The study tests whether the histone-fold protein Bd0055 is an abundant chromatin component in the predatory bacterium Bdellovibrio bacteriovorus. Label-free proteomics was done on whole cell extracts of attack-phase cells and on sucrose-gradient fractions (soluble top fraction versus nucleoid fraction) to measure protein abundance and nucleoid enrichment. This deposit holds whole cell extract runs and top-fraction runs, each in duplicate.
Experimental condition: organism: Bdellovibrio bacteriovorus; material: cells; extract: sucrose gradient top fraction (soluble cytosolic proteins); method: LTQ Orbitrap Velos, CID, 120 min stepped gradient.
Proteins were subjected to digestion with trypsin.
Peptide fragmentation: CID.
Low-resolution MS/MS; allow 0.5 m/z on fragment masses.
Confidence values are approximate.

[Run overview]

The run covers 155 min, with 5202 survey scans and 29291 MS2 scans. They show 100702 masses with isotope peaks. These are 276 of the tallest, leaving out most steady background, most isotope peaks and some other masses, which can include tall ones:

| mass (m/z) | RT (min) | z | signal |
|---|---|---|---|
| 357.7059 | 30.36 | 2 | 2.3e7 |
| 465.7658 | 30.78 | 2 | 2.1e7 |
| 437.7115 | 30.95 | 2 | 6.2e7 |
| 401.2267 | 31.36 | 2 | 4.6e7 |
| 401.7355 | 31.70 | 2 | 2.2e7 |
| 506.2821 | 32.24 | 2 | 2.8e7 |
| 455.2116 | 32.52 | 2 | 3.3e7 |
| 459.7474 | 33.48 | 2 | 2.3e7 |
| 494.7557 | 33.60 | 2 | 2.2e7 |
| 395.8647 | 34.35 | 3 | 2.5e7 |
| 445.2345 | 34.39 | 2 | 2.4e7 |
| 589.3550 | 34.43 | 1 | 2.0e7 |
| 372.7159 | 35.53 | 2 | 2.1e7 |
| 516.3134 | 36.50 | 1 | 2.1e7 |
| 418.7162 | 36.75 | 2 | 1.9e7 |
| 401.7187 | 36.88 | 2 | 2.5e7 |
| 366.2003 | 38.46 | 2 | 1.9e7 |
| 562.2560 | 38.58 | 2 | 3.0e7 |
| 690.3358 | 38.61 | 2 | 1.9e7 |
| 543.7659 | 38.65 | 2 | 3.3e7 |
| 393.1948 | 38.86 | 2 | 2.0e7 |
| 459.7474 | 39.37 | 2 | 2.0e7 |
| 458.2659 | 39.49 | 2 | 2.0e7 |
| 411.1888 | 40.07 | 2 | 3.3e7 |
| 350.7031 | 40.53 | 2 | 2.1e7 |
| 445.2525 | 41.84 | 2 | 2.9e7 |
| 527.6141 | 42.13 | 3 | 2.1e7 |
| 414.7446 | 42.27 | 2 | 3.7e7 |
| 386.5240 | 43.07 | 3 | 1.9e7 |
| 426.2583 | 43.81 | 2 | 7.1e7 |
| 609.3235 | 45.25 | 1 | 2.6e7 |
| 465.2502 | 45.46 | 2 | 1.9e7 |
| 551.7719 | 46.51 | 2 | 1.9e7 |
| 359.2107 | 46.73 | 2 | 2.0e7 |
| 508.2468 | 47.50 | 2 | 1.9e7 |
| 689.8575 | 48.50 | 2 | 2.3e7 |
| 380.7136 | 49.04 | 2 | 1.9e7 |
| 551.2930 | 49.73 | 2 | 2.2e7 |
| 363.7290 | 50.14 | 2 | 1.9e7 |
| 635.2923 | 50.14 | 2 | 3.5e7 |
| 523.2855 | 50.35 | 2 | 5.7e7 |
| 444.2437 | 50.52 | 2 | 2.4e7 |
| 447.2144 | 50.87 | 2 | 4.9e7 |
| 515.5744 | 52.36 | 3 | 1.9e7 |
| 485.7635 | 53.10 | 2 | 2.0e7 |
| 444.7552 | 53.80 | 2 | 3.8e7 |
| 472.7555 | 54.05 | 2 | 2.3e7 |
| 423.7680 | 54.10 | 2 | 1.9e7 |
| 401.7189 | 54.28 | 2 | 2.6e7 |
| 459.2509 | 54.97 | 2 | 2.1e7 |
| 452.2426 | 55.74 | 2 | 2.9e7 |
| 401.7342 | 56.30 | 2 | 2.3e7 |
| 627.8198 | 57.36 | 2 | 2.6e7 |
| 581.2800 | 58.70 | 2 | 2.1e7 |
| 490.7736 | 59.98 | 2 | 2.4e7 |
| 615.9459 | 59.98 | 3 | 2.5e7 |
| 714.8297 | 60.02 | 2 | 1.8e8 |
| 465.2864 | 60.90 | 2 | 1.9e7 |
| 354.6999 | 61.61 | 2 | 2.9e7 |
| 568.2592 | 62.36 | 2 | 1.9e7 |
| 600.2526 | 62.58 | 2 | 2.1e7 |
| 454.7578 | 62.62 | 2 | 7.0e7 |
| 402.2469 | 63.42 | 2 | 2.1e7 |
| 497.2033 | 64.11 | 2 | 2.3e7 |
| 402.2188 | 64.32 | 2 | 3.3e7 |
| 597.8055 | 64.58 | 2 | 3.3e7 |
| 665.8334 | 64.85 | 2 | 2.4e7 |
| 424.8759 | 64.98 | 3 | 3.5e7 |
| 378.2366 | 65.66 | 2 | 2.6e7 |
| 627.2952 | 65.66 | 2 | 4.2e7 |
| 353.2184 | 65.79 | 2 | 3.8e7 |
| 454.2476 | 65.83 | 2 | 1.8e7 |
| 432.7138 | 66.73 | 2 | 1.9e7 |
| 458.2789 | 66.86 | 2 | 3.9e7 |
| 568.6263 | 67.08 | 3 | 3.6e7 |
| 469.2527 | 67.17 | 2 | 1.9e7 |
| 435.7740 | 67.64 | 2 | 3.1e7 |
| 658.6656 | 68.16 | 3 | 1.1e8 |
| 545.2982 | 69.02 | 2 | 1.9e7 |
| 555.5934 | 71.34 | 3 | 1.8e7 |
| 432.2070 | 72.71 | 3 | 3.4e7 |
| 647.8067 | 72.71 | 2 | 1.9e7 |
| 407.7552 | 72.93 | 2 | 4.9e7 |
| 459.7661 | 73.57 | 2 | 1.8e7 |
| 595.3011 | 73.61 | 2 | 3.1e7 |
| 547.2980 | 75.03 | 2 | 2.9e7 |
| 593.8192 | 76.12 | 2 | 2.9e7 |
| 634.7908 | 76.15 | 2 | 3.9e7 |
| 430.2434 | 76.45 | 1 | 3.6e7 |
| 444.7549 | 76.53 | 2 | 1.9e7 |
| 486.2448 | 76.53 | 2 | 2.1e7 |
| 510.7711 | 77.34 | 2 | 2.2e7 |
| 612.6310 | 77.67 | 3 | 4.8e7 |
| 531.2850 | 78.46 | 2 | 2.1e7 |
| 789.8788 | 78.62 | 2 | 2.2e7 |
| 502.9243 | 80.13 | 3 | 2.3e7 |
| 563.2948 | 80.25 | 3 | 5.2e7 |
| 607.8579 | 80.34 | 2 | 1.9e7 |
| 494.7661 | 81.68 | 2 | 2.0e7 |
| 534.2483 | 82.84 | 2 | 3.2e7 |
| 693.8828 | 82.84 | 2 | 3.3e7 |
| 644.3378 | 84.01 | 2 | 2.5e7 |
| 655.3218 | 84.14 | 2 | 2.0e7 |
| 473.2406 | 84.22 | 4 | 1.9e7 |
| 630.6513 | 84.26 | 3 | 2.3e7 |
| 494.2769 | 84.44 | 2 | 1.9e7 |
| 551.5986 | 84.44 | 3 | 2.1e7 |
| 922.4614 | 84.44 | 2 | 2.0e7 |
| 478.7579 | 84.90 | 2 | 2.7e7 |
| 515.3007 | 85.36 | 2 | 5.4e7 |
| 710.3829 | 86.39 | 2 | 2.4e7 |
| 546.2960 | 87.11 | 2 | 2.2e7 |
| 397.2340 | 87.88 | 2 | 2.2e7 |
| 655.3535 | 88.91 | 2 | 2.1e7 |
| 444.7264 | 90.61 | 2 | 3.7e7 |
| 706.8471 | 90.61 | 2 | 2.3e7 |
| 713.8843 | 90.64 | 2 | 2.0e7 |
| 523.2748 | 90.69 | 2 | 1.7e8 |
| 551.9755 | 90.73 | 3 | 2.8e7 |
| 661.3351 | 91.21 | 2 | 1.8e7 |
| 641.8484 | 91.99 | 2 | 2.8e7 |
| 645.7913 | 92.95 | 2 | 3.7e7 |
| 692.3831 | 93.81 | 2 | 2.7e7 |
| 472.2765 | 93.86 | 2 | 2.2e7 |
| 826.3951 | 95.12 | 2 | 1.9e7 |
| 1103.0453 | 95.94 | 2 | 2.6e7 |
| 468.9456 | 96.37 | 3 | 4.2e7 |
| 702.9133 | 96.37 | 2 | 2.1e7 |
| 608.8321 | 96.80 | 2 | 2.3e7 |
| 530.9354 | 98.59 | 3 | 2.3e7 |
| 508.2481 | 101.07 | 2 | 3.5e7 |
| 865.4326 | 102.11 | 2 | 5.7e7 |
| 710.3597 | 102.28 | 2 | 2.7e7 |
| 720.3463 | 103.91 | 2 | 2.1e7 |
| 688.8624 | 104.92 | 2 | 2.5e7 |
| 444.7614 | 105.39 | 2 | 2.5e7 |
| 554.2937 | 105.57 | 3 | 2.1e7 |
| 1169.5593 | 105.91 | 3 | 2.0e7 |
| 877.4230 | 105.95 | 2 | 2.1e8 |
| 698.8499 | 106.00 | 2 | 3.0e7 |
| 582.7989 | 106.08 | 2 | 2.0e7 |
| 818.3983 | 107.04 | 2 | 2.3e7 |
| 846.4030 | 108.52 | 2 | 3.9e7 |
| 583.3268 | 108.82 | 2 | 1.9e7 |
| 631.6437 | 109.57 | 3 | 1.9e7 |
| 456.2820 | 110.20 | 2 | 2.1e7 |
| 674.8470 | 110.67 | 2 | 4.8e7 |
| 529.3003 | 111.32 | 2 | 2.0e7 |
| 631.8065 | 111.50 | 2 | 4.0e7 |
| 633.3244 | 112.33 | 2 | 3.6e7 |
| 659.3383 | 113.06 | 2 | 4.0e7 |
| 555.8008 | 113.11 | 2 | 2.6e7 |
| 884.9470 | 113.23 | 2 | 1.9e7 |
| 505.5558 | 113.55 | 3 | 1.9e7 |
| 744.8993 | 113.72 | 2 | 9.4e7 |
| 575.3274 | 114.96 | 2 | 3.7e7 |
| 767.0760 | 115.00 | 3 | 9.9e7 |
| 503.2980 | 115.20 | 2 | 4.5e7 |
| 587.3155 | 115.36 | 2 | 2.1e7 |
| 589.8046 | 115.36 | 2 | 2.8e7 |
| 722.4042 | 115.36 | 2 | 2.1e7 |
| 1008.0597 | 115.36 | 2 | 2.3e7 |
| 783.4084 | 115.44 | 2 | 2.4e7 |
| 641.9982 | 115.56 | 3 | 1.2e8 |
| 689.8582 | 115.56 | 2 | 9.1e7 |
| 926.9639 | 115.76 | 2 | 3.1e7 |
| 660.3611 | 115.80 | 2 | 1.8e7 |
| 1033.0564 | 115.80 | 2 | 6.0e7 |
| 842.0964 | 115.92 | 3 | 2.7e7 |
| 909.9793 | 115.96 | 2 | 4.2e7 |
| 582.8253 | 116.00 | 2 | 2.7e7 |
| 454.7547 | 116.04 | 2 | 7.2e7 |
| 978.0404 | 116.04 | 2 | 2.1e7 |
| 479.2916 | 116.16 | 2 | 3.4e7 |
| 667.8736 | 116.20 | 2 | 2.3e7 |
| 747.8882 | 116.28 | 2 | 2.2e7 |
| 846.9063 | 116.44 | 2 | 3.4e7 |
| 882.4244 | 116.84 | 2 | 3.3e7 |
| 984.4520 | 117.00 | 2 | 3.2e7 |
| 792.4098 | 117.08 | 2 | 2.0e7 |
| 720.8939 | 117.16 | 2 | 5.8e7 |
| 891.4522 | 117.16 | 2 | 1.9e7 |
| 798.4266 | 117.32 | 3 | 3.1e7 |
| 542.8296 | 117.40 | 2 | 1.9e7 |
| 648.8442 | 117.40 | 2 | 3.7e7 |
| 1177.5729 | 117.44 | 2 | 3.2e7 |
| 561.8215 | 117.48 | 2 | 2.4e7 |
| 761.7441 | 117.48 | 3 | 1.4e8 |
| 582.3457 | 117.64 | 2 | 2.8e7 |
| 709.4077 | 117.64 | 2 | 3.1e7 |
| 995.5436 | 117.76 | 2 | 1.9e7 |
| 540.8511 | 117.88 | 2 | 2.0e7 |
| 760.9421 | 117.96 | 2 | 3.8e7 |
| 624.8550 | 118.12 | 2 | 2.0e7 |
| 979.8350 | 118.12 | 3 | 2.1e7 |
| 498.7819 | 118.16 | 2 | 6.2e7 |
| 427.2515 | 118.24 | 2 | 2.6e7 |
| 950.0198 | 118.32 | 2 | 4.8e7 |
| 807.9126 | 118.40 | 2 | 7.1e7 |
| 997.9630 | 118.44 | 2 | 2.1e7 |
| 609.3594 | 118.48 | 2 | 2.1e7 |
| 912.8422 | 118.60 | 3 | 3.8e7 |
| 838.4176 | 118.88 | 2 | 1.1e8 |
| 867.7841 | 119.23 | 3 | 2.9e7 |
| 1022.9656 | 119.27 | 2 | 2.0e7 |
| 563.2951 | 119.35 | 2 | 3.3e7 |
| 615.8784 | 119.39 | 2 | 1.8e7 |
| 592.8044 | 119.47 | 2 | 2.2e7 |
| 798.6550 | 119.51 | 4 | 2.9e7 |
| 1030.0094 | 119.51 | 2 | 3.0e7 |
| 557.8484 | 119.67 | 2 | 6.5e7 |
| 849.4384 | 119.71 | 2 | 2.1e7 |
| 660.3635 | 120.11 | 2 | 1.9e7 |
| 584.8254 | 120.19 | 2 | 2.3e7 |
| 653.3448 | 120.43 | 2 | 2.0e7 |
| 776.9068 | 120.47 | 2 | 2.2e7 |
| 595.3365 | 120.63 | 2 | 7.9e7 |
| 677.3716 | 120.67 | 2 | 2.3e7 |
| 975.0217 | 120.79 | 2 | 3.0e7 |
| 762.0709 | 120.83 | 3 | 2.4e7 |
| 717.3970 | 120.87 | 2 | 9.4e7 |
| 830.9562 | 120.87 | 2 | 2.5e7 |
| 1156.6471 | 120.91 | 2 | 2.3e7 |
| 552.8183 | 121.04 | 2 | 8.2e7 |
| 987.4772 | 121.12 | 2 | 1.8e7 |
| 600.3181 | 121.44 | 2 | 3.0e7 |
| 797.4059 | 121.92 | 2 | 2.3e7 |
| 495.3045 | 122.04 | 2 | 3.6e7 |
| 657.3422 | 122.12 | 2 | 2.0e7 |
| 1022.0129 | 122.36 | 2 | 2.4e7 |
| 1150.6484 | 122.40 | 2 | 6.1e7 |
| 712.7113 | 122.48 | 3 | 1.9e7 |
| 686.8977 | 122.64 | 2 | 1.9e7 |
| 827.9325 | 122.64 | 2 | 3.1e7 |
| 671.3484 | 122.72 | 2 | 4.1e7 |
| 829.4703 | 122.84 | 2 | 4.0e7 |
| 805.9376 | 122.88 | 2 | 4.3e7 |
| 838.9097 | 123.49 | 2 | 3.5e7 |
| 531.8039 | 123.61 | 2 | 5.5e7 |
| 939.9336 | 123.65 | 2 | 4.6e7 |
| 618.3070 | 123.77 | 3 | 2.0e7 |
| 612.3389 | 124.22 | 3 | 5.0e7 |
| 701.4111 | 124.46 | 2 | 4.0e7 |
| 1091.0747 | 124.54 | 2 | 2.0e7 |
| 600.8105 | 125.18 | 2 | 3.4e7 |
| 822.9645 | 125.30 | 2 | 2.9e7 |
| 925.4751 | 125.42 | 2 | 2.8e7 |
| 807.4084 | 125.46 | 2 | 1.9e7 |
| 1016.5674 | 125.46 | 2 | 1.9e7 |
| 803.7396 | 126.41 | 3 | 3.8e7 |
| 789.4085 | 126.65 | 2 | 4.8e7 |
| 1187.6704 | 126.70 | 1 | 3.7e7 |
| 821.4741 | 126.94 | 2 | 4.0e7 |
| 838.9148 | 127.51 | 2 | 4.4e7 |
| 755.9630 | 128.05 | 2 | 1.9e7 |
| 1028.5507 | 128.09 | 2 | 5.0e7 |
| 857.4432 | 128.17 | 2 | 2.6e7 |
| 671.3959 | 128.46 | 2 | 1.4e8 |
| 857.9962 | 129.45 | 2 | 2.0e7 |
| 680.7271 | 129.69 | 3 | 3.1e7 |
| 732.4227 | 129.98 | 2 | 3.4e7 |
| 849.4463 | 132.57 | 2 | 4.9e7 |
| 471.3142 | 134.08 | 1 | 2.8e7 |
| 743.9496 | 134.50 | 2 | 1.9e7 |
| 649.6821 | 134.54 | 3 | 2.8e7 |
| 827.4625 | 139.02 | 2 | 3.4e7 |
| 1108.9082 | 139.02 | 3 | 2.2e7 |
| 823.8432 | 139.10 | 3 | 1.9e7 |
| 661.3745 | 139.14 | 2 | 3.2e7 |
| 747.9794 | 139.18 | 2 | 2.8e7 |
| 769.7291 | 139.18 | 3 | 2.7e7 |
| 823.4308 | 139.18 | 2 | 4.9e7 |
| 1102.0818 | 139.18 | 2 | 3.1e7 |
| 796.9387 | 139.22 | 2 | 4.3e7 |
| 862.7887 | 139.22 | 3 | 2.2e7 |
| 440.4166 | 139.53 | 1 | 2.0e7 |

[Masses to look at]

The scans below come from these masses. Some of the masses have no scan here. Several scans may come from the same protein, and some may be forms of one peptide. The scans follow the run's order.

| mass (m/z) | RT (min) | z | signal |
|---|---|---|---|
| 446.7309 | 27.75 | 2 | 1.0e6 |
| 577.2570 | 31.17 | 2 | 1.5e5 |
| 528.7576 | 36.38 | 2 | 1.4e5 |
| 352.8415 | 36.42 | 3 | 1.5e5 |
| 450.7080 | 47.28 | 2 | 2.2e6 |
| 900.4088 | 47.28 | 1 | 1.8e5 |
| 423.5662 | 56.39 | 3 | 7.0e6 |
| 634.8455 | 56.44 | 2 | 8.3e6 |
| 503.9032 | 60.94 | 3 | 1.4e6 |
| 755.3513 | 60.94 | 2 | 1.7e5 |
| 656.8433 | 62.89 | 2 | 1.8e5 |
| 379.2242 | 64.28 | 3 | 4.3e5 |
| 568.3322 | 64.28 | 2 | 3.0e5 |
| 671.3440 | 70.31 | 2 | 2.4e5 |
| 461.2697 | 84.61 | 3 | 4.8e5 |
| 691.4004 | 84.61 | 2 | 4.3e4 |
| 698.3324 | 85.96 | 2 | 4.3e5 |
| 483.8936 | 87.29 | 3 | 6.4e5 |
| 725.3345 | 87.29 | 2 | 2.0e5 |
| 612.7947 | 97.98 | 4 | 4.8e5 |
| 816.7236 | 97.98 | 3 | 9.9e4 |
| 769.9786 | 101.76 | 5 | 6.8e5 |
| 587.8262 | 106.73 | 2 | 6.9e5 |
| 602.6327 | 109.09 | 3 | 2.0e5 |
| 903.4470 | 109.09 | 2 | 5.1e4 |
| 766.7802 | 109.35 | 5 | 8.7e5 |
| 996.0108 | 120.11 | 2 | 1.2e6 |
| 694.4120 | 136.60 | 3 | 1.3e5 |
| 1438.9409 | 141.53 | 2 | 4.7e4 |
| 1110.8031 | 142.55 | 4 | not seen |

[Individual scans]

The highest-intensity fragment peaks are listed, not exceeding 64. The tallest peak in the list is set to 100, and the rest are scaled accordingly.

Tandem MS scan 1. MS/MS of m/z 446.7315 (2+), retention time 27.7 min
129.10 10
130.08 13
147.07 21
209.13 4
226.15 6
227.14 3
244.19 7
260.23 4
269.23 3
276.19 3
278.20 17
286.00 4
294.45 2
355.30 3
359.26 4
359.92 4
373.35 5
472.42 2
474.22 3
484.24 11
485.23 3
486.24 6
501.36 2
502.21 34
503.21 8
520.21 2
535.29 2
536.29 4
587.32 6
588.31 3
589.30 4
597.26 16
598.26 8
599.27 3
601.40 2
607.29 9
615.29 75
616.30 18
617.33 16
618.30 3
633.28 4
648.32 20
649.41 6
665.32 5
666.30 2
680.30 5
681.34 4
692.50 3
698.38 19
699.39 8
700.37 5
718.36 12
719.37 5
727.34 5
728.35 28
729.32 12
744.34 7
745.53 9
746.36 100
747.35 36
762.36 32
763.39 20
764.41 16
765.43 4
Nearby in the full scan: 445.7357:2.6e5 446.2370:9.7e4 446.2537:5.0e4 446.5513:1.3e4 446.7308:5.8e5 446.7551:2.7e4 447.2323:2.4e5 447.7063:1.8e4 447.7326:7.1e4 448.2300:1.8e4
Matched peaks: 147.07 is y1 +K; 278.20 is y2 +M; 520.21 is y4 +EL; 607.29 is y5 +S; 763.39 is y6 +R; 502.21 is b4; 615.29 is b5 +L; 746.36 is b6 +M; 129.10 is y1-H2O; 130.08 is y1-NH3; 589.30 is y5-H2O; 484.24 is b4-H2O; 597.26 is b5-H2O; 728.35 is b6-H2O; 474.22 is a4; 587.32 is a5; 718.36 is a6; 616.30 is b5 M+1; 747.35 is b6 M+1
Best candidate: ERSELMK
How sure: 99%
Source protein: Protein GrpE (grpE, Q6MGQ3)

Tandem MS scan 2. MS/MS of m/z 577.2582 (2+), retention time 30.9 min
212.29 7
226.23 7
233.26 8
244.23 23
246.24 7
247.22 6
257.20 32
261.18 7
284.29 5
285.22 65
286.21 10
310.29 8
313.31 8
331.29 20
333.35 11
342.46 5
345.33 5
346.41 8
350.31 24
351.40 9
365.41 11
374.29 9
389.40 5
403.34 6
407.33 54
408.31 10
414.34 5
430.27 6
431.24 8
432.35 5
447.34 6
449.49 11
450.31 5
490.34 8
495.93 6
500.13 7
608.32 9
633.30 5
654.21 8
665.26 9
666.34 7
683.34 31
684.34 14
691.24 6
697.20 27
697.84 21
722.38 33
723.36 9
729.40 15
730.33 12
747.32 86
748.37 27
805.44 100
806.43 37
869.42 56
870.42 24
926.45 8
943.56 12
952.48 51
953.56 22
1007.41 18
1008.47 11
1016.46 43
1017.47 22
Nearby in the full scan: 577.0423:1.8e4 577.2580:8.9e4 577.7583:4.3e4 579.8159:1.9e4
Matched peaks: 310.29 is y2 +YK; 407.33 is y3 +P; 261.18 is y4++ +N; 608.32 is y5 +S; 722.38 is y6 +N; 869.42 is y7 +M(+15.99); 1016.46 is y8 +F; 285.22 is b2 +HF; 633.30 is b5 +M(+15.99)NS; 747.32 is b6 +N; 374.29 is b6++; 1007.41 is b8 +PY; 729.40 is b6-H2O; 257.20 is a2; 408.31 is y3 M+1; 723.36 is y6 M+1; 748.37 is b6 M+1; 870.42 is y7 M+1; 1008.47 is b8 M+1; 1017.47 is y8 M+1
Best candidate: HFM(+15.99)NSNPYK
How sure: 99%
Source protein: Putative carboxypeptidase (Bd1776, Q6MM67)

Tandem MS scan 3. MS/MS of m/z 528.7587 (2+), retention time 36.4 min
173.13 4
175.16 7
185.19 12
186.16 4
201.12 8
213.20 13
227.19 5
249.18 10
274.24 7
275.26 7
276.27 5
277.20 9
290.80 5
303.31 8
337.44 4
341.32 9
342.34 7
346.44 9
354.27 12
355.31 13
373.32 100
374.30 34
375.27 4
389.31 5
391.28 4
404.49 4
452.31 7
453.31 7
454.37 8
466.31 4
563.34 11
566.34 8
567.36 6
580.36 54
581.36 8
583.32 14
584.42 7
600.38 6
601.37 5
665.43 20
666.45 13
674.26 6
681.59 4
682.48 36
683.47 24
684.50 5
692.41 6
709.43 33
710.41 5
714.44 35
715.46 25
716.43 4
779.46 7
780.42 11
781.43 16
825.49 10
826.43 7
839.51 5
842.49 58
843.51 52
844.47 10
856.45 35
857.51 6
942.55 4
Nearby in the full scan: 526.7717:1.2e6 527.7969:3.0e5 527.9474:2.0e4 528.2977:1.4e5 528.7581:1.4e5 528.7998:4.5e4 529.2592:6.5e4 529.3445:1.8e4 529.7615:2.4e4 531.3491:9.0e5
Matched peaks: 175.16 is y1 +R; 303.31 is y2 +K; 466.31 is y3 +Y; 580.36 is y4 +N; 290.80 is y4++; 709.43 is y5 +E; 355.31 is y5++; 856.45 is y6 +F; 201.12 is b2 +AE; 692.41 is y5-NH3; 346.44 is y5-H2O++; 839.51 is y6-NH3; 173.13 is a2; 563.34 is y4-NH3 or a5; 581.36 is y4 M+1; 710.41 is y5 M+1; 857.51 is y6 M+1
Best candidate: AEFENYKR
How sure: 95%
Source protein: Protein GrpE (grpE, Q6MGQ3)

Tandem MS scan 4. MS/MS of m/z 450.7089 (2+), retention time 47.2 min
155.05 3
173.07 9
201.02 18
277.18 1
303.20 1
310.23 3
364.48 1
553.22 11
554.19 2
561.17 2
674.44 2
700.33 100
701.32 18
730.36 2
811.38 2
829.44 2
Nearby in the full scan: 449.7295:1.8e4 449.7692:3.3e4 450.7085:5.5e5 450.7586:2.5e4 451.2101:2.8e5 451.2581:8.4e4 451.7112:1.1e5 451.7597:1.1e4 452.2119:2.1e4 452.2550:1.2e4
Against scan 3, this peptide measures about 156.10 Da lighter. Recurring here: scan 3's b2. Moved by the same mass: scan 3's y3 to 310.23 (y2 here), y5 to 553.22 (y4 here), y6 to 700.33 (y5 here).
Matched peaks: 310.23 is y2 +YK; 553.22 is y4 +EN; 700.33 is y5 +F; 201.02 is b2 +AE; 811.38 is y6-H2O; 173.07 is a2; 554.19 is y4 M+1; 701.32 is y5 M+1
Best candidate: AEFENYK
How sure: 99%
Source protein: Protein GrpE (grpE, Q6MGQ3)

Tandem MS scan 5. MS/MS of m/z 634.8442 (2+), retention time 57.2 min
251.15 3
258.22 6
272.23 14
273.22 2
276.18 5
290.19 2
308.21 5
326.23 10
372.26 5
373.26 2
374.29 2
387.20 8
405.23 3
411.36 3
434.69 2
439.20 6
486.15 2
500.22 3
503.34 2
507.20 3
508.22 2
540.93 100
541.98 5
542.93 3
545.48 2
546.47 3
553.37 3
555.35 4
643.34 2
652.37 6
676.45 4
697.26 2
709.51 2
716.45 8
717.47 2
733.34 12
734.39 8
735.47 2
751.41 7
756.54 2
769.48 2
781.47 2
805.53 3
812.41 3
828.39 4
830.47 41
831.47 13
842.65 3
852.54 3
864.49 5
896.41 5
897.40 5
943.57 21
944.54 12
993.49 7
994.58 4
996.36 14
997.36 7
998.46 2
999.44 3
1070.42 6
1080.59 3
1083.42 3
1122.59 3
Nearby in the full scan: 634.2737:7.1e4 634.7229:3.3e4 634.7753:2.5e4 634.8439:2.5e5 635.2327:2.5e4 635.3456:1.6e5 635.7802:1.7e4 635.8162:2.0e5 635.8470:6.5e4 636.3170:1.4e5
Matched peaks: 276.18 is y2 +EK; 405.23 is y3 +E; 716.45 is y6 +VVL; 830.47 is y7 +N; 943.57 is y8 +I; 1080.59 is y9 +H; 540.93 is y9++; 326.23 is b3 +TSH; 439.20 is b4 +I; 553.37 is b5 +N; 652.37 is b6 +V; 751.41 is b7 +V; 864.49 is b8 +L; 993.49 is b9 +E; 1122.59 is b10 +E; 258.22 is y2-H2O; 387.20 is y3-H2O; 812.41 is y7-H2O; 308.21 is b3-H2O; 733.34 is b7-H2O; 717.47 is y6 M+1; 831.47 is y7 M+1; 944.54 is y8 M+1; 994.58 is b9 M+1
Best candidate: TSHINVVLEEK
How sure: 99%
Source protein: Large ribosomal subunit protein uL22 (rplV, Q6MJ19)

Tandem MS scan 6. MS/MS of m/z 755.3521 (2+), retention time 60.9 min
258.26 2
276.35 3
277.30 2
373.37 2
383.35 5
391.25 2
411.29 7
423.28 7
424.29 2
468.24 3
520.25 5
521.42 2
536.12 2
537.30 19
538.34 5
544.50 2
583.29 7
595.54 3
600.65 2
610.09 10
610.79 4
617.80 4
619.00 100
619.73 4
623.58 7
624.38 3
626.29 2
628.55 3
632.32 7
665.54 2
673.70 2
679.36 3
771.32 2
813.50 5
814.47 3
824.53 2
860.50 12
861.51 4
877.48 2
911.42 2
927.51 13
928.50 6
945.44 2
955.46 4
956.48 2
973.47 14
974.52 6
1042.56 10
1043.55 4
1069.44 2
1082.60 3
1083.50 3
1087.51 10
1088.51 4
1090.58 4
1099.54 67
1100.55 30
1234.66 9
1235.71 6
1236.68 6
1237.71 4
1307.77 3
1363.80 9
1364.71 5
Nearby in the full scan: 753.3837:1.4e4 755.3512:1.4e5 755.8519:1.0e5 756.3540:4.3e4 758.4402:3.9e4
Matched peaks: 276.35 is y2 +EK; 423.28 is y3 +F; 537.30 is y4 +N; 813.50 is y6 +YI; 927.51 is y7 +N; 1042.56 is y8 +D; 1099.54 is y9 +G; 1236.68 is y10 +H; 619.00 is y10++; 1307.77 is y11 +A; 411.29 is b4; 468.24 is b5 +G; 583.29 is b6 +D; 860.50 is b8 +NY; 973.47 is b9 +I; 1087.51 is b10 +N; 1234.66 is b11 +F; 1363.80 is b12 +E; 258.26 is y2-H2O; 520.25 is y4-NH3; 632.32 is y5-H2O; 1082.60 is y9-NH3; 610.09 is y10-H2O++; 679.36 is b7-H2O; 955.46 is b9-H2O; 1069.44 is b10-H2O; 383.35 is a4; 424.29 is y3 M+1; 538.34 is y4 M+1; 814.47 is y6 M+1; 861.51 is b8 M+1; 928.50 is y7 M+1; 974.52 is b9 M+1; 1043.55 is y8 M+1; 1083.50 is y9-NH3 M+1; 1088.51 is b10 M+1; 1100.55 is y9 M+1; 1235.71 is b11 M+1; 1237.71 is y10 M+1; 1364.71 is b12 M+1
Best candidate: TTAHGDNYINFEK
How sure: 99%
Source protein: Cytochrome c oxidase subunit 1 (ctaD, Q6MR14)

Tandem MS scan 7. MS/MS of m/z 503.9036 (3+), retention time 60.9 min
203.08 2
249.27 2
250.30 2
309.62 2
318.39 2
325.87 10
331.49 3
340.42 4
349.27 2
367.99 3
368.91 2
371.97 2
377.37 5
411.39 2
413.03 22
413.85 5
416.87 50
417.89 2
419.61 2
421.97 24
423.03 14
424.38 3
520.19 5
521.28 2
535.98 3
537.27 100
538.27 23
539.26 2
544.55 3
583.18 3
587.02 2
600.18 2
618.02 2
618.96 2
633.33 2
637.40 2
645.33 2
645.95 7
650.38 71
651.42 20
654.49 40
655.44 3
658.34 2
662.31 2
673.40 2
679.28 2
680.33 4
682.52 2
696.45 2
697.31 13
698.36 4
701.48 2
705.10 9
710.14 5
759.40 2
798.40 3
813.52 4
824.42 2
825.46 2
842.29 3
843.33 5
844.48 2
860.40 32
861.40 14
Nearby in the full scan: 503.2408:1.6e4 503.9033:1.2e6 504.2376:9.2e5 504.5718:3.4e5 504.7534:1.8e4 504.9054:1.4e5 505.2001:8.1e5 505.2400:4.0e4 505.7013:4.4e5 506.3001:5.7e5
The same neutral mass as scan 6, at another charge and at about the same time. Shared peaks include that scan's b6, b8, y4 and y6.
Matched peaks: 537.27 is y4; 650.38 is y5 +I; 325.87 is y5++; 813.52 is y6 +Y; 413.03 is y10+++; 654.49 is y11++ +A; 705.10 is y12++ +T; 203.08 is b2 +TT; 583.18 is b6; 697.31 is b7 +N; 349.27 is b7++; 860.40 is b8 +Y; 680.33 is b7-NH3; 421.97 is b8-H2O++; 538.27 is y4 M+1; 651.42 is y5 M+1; 698.36 is b7 M+1; 861.40 is b8 M+1
Best candidate: TTAHGDNYINFEK
How sure: 99%
Source protein: Cytochrome c oxidase subunit 1 (ctaD, Q6MR14)

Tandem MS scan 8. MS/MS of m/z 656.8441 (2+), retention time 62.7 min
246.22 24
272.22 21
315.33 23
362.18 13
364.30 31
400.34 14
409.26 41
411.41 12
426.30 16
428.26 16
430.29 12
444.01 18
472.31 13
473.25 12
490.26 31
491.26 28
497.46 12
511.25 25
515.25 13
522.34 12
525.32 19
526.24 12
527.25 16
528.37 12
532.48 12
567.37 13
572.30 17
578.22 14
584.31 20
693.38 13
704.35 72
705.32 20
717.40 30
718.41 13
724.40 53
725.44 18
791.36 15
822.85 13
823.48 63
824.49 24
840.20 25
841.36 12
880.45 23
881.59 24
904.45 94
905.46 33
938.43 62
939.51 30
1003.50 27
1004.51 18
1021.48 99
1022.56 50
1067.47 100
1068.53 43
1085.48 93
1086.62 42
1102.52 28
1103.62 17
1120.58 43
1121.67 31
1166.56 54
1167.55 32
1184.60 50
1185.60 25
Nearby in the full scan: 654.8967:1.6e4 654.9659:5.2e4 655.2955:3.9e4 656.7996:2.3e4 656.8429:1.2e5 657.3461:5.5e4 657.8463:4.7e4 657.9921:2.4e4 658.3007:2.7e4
Matched peaks: 246.22 is y2 +VK; 409.26 is y3 +Y; 522.34 is y4 +L; 724.40 is y6 +DS; 823.48 is y7 +V; 938.43 is y8 +D; 1085.48 is y9 +M(+15.99); 1184.60 is y10 +V; 490.26 is b4; 704.35 is b6 +VD; 791.36 is b7 +S; 904.45 is b8 +L; 1067.47 is b9 +Y; 1166.56 is b10 +V; 472.31 is b4-H2O; 572.30 is b5-NH3; 705.32 is b6 M+1; 725.44 is y6 M+1; 824.49 is y7 M+1; 905.46 is b8 M+1; 939.51 is y8 M+1; 1068.53 is b9 M+1; 1086.62 is y9 M+1; 1167.55 is b10 M+1; 1185.60 is y10 M+1
Best candidate: KVM(+15.99)DVDSLYVK
How sure: 99%
Source protein: Large ribosomal subunit protein uL22 (rplV, Q6MJ19)

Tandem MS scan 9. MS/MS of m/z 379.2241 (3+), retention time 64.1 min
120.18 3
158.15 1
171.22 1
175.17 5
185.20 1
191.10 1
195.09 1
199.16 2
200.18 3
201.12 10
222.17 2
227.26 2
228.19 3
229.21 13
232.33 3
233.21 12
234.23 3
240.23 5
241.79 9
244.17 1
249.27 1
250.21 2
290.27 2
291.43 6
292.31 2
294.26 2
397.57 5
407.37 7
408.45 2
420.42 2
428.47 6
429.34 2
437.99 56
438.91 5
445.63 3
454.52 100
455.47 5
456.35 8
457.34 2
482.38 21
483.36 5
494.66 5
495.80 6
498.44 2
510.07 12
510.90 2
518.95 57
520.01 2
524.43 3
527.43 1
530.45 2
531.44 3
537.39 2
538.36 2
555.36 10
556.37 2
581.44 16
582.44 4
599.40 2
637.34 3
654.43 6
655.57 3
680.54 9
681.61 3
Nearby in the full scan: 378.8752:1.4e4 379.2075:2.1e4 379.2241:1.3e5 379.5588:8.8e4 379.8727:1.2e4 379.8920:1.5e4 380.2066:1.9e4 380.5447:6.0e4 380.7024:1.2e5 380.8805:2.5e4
Matched peaks: 175.17 is y1 +R; 482.38 is y4 +LGH; 241.79 is y4++; 581.44 is y5 +V; 291.43 is y5++; 680.54 is y6 +V; 454.52 is y8++ +NI; 518.95 is y9++ +E; 229.21 is b2 +VE; 456.35 is b4 +NI; 555.36 is b5 +V; 654.43 is b6 +V; 294.26 is y2-H2O; 510.07 is y9-H2O++; 201.12 is a2; 457.34 is b4 M+1; 483.36 is y4 M+1; 556.37 is b5 M+1; 582.44 is y5 M+1; 655.57 is b6 M+1; 681.61 is y6 M+1
Best candidate: VENIVVLGHR
How sure: 99%
Source protein: Carbonic anhydrase (cah, Q6MKW8)

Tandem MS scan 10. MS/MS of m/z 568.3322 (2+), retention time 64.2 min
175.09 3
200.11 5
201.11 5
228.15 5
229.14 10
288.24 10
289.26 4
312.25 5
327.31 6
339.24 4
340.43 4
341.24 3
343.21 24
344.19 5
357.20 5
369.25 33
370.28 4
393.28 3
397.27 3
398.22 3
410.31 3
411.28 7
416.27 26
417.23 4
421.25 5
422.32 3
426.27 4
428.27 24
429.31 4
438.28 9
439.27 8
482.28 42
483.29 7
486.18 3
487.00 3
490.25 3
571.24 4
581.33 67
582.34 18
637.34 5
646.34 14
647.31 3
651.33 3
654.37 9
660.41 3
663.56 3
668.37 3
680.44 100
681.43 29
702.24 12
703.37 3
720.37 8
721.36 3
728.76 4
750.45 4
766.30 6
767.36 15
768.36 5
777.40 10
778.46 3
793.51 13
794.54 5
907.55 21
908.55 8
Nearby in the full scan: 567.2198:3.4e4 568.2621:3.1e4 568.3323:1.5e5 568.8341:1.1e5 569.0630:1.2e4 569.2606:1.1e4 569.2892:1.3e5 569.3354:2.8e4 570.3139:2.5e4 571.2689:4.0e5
Same neutral mass as scan 9, in a different charge state and at about the same time. Recurring here: scan 9's b2, b6, y1, y4, y5 and y6.
Matched peaks: 175.09 is y1 +R; 312.25 is y2 +H; 369.25 is y3 +G; 482.28 is y4 +L; 581.33 is y5 +V; 680.44 is y6 +V; 793.51 is y7 +I; 397.27 is y7++; 907.55 is y8 +N; 229.14 is b2 +VE; 343.21 is b3 +N; 654.37 is b6 +IVV; 767.36 is b7 +L; 438.28 is b4-H2O; 637.34 is b6-NH3; 750.45 is b7-NH3; 428.27 is a4; 370.28 is y3 M+1; 483.29 is y4 M+1; 582.34 is y5 M+1; 681.43 is y6 M+1; 768.36 is b7 M+1; 794.54 is y7 M+1; 908.55 is y8 M+1
Best candidate: VENIVVLGHR
How sure: 99%
Source protein: Carbonic anhydrase (cah, Q6MKW8)

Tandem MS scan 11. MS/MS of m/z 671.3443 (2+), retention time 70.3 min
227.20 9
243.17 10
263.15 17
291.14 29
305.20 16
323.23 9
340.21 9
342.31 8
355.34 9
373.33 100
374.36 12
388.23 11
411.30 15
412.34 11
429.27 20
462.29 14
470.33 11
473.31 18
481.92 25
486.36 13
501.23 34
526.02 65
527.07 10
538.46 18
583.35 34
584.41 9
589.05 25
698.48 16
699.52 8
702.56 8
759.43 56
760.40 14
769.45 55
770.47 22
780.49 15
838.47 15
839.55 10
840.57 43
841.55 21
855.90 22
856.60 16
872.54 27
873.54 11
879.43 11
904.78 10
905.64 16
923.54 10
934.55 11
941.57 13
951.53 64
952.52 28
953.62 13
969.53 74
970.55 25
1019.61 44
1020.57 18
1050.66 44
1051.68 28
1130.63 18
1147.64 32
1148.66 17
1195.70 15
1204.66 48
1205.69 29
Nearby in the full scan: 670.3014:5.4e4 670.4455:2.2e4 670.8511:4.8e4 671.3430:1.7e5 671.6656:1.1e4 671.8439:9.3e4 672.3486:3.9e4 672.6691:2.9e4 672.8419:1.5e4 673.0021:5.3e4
Matched peaks: 373.33 is y3 +PEK; 486.36 is y4 +L; 702.56 is y6 +ES; 759.43 is y7 +G; 872.54 is y8 +L; 1019.61 is y9 +F; 1147.64 is y10 +Q; 1204.66 is y11 +G; 323.23 is b3 +HGQ; 470.33 is b4 +F; 583.35 is b5 +L; 769.45 is b7 +GE; 969.53 is b9 +SL; 1195.70 is b11 +PE; 1130.63 is y10-NH3; 305.20 is b3-H2O; 838.47 is b8-H2O; 951.53 is b9-H2O; 941.57 is a9; 374.36 is y3 M+1; 584.41 is b5 M+1; 760.40 is y7 M+1; 770.47 is b7 M+1; 839.55 is b8-H2O M+1; 873.54 is y8 M+1; 970.55 is b9 M+1; 1020.57 is y9 M+1; 1148.66 is y10 M+1; 1205.69 is y11 M+1
Best candidate: HGQFLGESLPEK
How sure: 99%
Source protein: Glutathione S-transferase family protein (Bd2066, Q6MLE5)

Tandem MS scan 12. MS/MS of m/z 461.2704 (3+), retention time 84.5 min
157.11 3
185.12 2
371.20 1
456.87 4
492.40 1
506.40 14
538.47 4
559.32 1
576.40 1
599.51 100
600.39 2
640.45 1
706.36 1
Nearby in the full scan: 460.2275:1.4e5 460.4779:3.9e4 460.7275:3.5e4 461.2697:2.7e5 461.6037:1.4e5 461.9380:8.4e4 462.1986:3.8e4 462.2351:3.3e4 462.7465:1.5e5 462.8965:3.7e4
Matched peaks: 456.87 is y8++; 506.40 is y9++ +V; 599.51 is y10++ +W; 185.12 is b2 +AI; 371.20 is b3 +W
Best candidate: AIWVDQGPVLKR
How sure: 90%
Source protein: Large ribosomal subunit protein uL22 (rplV, Q6MJ19)

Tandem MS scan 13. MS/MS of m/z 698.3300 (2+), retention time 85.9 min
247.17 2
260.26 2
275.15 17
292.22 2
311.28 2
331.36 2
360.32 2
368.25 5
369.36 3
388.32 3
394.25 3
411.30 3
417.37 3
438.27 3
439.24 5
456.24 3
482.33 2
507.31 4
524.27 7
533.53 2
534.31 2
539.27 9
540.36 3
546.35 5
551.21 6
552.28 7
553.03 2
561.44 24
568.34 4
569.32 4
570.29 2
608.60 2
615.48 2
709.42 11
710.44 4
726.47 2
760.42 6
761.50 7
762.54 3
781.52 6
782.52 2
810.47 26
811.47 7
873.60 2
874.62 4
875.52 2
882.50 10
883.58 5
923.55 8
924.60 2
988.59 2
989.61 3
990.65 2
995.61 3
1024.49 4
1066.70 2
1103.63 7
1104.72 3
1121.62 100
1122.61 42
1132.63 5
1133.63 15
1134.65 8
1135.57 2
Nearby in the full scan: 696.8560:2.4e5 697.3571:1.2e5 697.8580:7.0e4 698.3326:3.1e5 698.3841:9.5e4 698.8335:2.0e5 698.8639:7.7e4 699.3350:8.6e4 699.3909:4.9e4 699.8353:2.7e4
Matched peaks: 417.37 is y3 +IER; 546.35 is y4 +E; 709.42 is y5 +Y; 810.47 is y6 +T; 923.55 is y7 +L; 1024.49 is y8 +T; 1121.62 is y9 +P; 561.44 is y9++; 275.15 is b2 +NC(+57.02); 1103.63 is y9-H2O; 456.24 is b4-NH3; 568.34 is b5-H2O; 569.32 is b5-NH3; 247.17 is a2; 570.29 is b5-NH3 M+1; 710.44 is y5 M+1; 811.47 is y6 M+1; 924.60 is y7 M+1; 1104.72 is y9-H2O M+1; 1122.61 is y9 M+1
Best candidate: NC(+57.02)PTLTYEIER
How sure: 99%
Source protein: Putative carboxypeptidase (Bd1776, Q6MM67)

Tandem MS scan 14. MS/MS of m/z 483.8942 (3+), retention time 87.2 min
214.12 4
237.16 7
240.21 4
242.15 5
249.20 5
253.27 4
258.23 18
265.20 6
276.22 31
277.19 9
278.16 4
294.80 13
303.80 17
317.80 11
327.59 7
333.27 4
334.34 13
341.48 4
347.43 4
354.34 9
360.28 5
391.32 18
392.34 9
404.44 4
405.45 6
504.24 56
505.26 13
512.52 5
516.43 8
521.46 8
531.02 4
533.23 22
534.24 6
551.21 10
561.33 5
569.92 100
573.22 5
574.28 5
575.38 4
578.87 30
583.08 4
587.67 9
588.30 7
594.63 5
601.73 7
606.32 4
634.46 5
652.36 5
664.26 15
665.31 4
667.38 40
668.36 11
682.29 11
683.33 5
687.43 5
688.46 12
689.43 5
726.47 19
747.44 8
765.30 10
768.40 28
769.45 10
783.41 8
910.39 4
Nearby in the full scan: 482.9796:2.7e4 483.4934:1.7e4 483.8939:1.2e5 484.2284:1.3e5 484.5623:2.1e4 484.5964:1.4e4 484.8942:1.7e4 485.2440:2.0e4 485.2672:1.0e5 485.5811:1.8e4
Matched peaks: 276.22 is y2 +EK; 391.32 is y3 +D; 504.24 is y4 +L; 667.38 is y5 +Y; 334.34 is y5++; 768.40 is y6 +T; 551.21 is b5; 682.29 is b6 +M; 783.41 is b7 +T; 587.67 is b10++ +YLD; 258.23 is y2-H2O; 533.23 is b5-H2O; 664.26 is b6-H2O; 521.46 is b9-H2O++; 578.87 is b10-H2O++; 505.26 is y4 M+1; 668.36 is y5 M+1; 683.33 is b6 M+1; 769.45 is y6 M+1
Best candidate: ENHGLMTYLDEK
How sure: 99%
Source protein: Putative carboxypeptidase (Bd1776, Q6MM67)

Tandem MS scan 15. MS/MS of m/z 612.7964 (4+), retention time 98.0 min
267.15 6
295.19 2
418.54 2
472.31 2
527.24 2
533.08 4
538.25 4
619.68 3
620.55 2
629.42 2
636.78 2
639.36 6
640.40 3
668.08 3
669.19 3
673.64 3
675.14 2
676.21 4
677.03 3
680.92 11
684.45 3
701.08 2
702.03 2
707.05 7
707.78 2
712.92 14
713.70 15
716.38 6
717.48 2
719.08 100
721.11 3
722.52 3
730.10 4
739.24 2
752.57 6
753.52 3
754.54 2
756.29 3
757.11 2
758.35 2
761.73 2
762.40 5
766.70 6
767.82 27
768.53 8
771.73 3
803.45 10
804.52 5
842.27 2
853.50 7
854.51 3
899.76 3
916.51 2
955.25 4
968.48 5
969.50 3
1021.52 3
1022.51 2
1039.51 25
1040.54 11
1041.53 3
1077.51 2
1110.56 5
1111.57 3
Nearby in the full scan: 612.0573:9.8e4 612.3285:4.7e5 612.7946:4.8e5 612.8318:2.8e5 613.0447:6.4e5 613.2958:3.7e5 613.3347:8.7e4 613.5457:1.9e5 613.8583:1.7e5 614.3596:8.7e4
Matched peaks: 629.42 is y6; 716.38 is y7 +S; 803.45 is y8 +S; 673.64 is y12++; 680.92 is y18+++; 719.08 is y19+++ +N; 767.82 is y20+++ +F; 295.19 is b2 +FF; 853.50 is b7; 712.92 is y19-H2O+++; 267.15 is a2; 717.48 is y7 M+1; 804.52 is y8 M+1; 854.51 is b7 M+1
Best candidate: FFNNQDSHLYEHLSSIGQSPK
How sure: 95%
Source protein: Carbonic anhydrase (cah, Q6MKW8)

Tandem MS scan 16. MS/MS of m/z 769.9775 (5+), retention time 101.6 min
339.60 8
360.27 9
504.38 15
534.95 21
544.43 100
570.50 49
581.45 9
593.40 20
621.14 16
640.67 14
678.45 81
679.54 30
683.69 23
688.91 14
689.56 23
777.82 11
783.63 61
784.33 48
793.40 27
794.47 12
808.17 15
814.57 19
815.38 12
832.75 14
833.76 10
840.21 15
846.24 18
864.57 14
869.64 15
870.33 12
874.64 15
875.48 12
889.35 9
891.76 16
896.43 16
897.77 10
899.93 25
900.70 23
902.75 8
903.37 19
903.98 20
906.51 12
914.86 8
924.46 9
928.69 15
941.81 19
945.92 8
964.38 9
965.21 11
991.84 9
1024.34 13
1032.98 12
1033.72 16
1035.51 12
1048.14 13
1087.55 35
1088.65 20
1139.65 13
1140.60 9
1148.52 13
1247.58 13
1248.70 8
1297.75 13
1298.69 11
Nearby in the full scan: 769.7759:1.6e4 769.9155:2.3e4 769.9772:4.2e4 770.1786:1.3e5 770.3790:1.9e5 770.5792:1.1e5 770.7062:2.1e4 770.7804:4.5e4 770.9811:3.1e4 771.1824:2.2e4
Matched peaks: 581.45 is y5; 678.45 is y6 +P; 896.43 is y8 +M(+15.99)A; 808.17 is y15++; 964.38 is y18++ +EAL; 1032.98 is y19++ +H; 783.63 is y22+++ +PSV; 593.40 is b5; 874.64 is b8 +IPA; 534.95 is b10++ +HG; 891.76 is b17++; 570.50 is b11++ or y10++; 903.37 is y25+++ or b26+++; 1139.65 is y10 or b11; 679.54 is y6 M+1
Best candidate: HNVIEIPAHGAPFDPSVHEALSSEATDQM(+15.99)APGHIVR
How sure: 99%
Source protein: Protein GrpE (grpE, Q6MGQ3)

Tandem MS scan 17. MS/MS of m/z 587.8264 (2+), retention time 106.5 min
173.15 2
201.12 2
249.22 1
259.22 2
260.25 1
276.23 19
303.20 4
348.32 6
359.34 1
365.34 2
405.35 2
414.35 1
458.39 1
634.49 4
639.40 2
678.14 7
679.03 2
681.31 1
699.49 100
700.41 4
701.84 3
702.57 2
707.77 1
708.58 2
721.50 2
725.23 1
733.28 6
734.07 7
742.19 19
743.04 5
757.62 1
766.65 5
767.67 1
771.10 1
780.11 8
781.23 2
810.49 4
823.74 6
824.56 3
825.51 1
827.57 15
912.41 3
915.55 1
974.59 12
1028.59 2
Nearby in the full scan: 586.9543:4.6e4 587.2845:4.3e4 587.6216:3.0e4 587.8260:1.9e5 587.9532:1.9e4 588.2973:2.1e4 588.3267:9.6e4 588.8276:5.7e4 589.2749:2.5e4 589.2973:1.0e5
Matched peaks: 359.34 is y3 +VLK; 699.49 is y6 +PEN; 827.57 is y7 +Q; 974.59 is y8 +F; 201.12 is b2 +SL; 348.32 is b3 +F; 702.57 is b6 +QPE; 915.55 is b8 +NV; 1028.59 is b9 +L; 810.49 is y7-NH3; 405.35 is y7-H2O++; 173.15 is a2; 700.41 is y6 M+1
Best candidate: SLFQPENVLK
How sure: 99%
Source protein: Carbonic anhydrase (cah, Q6MKW8)

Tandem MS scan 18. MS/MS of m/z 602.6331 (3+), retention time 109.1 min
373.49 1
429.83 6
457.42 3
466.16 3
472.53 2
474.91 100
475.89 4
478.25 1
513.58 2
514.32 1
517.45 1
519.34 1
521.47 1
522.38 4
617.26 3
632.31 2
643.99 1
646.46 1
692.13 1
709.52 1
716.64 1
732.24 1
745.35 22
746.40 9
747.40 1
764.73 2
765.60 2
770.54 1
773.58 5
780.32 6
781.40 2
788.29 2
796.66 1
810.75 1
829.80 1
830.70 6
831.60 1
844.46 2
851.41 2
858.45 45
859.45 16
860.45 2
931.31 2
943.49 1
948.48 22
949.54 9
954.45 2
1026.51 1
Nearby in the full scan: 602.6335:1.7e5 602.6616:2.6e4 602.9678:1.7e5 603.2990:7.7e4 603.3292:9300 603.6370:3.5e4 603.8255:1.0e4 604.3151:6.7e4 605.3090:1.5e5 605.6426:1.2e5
Matched peaks: 617.26 is y5; 780.32 is y6 +Y; 948.48 is y8 +PA; 474.91 is y8++; 745.35 is b5; 858.45 is b6 +I; 429.83 is b6++; 773.58 is b12++; 522.38 is y9-H2O++; 746.40 is b5 M+1; 781.40 is y6 M+1; 859.45 is b6 M+1; 949.54 is y8 M+1
Best candidate: RYFDYIPAYENLNK
How sure: 99%
Source protein: Cytochrome c oxidase subunit 1 (ctaD, Q6MR14)

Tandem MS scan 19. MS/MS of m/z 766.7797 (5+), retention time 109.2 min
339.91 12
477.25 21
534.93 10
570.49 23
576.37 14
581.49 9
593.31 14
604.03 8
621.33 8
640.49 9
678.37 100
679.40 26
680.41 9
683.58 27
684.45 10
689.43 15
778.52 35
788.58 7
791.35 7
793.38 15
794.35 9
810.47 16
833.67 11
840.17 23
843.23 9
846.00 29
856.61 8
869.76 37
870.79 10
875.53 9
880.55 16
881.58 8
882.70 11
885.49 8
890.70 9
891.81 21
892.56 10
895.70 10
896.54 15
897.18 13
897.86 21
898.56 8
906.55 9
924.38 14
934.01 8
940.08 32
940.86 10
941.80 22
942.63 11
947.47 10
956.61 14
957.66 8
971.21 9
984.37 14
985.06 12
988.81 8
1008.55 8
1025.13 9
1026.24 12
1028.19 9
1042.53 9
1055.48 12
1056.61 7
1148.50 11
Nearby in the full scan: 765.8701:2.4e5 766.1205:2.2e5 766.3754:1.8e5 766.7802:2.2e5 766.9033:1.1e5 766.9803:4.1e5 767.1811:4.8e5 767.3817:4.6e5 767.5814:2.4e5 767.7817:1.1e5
Against scan 16, this peptide measures about 15.99 Da lighter. Recurring here: that scan's b5, b10++, y5 and y6. Shifted by that mass, divided by the ion's charge: scan 16's y8 to 880.55, y18++ to 956.61, y22+++ to 778.52.
Matched peaks: 581.49 is y5; 678.37 is y6 +P; 339.91 is y6++; 880.55 is y8 +MA; 1008.55 is y9 +Q; 956.61 is y18++; 778.52 is y22+++; 593.31 is b5; 534.93 is b10++; 570.49 is b11++ +A; 869.76 is b25+++; 679.40 is y6 M+1; 881.58 is y8 M+1
Best candidate: HNVIEIPAHGAPFDPSVHEALSSEATDQMAPGHIVR
How sure: 98%
Source protein: Protein GrpE (grpE, Q6MGQ3)

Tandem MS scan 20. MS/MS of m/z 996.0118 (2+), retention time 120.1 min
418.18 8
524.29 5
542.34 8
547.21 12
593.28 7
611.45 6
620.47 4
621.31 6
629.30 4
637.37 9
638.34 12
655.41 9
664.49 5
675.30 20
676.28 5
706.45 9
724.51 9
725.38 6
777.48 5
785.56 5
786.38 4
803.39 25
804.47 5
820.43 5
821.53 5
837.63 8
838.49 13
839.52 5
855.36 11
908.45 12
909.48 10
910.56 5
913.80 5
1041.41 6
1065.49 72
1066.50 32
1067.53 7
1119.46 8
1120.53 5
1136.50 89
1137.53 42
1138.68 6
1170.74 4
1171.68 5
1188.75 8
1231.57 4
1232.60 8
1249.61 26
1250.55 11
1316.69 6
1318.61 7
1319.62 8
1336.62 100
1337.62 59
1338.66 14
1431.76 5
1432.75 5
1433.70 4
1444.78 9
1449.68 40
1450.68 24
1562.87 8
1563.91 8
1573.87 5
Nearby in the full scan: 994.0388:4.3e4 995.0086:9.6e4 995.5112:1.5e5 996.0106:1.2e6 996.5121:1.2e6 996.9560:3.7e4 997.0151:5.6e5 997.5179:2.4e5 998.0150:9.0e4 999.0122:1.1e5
Matched peaks: no ion series assigned
Best candidate: unidentified

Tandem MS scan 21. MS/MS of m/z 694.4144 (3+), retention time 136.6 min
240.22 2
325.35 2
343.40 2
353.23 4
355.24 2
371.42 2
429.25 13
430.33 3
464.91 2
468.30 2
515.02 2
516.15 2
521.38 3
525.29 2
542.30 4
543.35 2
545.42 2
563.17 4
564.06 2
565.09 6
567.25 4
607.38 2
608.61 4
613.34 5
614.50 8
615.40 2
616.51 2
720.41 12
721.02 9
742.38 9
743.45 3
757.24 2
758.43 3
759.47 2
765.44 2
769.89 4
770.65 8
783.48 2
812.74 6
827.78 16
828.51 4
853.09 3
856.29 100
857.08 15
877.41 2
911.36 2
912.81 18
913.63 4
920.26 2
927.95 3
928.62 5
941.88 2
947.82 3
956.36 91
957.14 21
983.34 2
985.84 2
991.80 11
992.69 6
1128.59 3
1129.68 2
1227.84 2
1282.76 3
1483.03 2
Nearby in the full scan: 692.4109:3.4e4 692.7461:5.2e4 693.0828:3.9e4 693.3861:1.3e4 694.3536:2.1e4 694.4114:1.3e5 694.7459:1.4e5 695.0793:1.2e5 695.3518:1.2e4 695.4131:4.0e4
Matched peaks: no ion series assigned
Best candidate: unknown

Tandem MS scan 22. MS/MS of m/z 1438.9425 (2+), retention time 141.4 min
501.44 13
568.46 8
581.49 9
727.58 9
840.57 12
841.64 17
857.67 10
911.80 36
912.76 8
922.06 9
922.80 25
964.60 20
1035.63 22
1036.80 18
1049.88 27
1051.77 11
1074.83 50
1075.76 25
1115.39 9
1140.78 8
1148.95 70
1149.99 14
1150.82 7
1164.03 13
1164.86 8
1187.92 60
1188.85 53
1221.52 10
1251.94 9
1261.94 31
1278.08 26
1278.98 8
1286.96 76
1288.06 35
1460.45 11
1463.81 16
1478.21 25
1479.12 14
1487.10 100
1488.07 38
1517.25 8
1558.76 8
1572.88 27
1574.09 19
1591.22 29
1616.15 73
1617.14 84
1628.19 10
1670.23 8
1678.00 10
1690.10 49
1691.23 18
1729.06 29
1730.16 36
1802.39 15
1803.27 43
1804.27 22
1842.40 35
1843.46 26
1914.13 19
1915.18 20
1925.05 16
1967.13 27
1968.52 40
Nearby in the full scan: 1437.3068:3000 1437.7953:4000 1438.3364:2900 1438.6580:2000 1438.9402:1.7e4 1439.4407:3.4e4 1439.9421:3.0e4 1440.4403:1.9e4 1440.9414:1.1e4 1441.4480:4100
Matched peaks: no ion series assigned
Best candidate: none found

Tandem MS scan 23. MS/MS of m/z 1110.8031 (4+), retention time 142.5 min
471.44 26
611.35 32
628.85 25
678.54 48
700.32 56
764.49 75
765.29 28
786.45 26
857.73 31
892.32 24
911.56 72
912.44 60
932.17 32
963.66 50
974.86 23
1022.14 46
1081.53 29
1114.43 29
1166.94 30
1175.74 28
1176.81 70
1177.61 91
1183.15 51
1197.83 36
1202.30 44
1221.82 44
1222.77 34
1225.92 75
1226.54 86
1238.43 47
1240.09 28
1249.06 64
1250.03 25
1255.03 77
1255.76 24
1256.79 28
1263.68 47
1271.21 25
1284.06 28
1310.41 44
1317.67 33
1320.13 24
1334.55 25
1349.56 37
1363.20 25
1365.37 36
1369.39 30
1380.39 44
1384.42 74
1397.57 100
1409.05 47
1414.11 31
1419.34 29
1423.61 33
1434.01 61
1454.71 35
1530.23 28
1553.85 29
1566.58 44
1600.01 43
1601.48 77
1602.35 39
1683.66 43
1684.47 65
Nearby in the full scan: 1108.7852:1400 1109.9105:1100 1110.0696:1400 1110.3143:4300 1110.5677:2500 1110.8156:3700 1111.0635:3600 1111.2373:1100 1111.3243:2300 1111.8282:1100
Matched peaks: no ion series assigned
Best candidate: unknown

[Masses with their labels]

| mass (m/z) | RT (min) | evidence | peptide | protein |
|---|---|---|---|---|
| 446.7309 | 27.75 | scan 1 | ERSELMK | grpE |
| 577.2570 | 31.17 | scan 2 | HFM(+15.99)NSNPYK | Putative carboxypeptidase (Q6MM67) |
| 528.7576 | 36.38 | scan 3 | AEFENYKR | grpE |
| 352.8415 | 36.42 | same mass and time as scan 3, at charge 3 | AEFENYKR | grpE |
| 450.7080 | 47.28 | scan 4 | AEFENYK | grpE |
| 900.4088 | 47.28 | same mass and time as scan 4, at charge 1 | AEFENYK | grpE |
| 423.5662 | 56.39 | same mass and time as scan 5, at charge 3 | TSHINVVLEEK | rplV |
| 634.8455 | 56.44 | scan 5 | TSHINVVLEEK | rplV |
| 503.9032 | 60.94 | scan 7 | TTAHGDNYINFEK | ctaD |
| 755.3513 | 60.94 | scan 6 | TTAHGDNYINFEK | ctaD |
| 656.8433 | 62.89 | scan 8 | KVM(+15.99)DVDSLYVK | rplV |
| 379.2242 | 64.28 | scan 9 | VENIVVLGHR | cah |
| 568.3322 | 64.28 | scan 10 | VENIVVLGHR | cah |
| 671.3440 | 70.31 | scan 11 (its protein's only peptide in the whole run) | HGQFLGESLPEK | Glutathione S-transferase family protein (Q6MLE5) (rests on one peptide) |
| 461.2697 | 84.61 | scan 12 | AIWVDQGPVLKR | rplV |
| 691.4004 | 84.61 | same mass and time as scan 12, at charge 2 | AIWVDQGPVLKR | rplV |
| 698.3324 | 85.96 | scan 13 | NC(+57.02)PTLTYEIER | Putative carboxypeptidase (Q6MM67) |
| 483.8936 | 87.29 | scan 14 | ENHGLMTYLDEK | Putative carboxypeptidase (Q6MM67) |
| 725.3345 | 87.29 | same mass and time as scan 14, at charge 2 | ENHGLMTYLDEK | Putative carboxypeptidase (Q6MM67) |
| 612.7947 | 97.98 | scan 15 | FFNNQDSHLYEHLSSIGQSPK | cah |
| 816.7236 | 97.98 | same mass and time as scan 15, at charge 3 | FFNNQDSHLYEHLSSIGQSPK | cah |
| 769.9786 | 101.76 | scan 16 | HNVIEIPAHGAPFDPSVHEALSSEATDQM(+15.99)APGHIVR | grpE |
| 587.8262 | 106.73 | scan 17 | SLFQPENVLK | cah |
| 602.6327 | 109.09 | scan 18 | RYFDYIPAYENLNK | ctaD |
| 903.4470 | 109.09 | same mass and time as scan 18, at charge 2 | RYFDYIPAYENLNK | ctaD |
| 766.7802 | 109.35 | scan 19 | HNVIEIPAHGAPFDPSVHEALSSEATDQMAPGHIVR | grpE |
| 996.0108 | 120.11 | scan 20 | unassigned | - |
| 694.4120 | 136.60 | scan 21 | unassigned | - |
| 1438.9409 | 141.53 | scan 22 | unassigned | - |
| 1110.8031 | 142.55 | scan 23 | unassigned | - |

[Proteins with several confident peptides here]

- Scans 1, 3, 4, 16 and 19: 4 peptides of Protein GrpE (grpE, Q6MGQ3). These scans cover residues 43-50, 55-61 and 112-147 of its 172 residues.
- Scans 2, 13 and 14: 3 peptides of Putative carboxypeptidase (Bd1776, Q6MM67). These scans cover residues 50-58, 114-125 and 182-192 of its 215 residues.
- Scans 5, 8 and 12: 3 peptides of Large ribosomal subunit protein uL22 (rplV, Q6MJ19). These scans cover residues 62-84 and 100-110 of its 110 residues.
- Scans 6, 7 and 18: 2 peptides of Cytochrome c oxidase subunit 1 (ctaD, Q6MR14). These scans cover residues 4-16 and 455-468 of its 535 residues.
- Scans 9, 10, 15 and 17: 3 peptides of Carbonic anhydrase (cah, Q6MKW8). These scans cover residues 42-62, 121-130 and 137-146 of its 245 residues.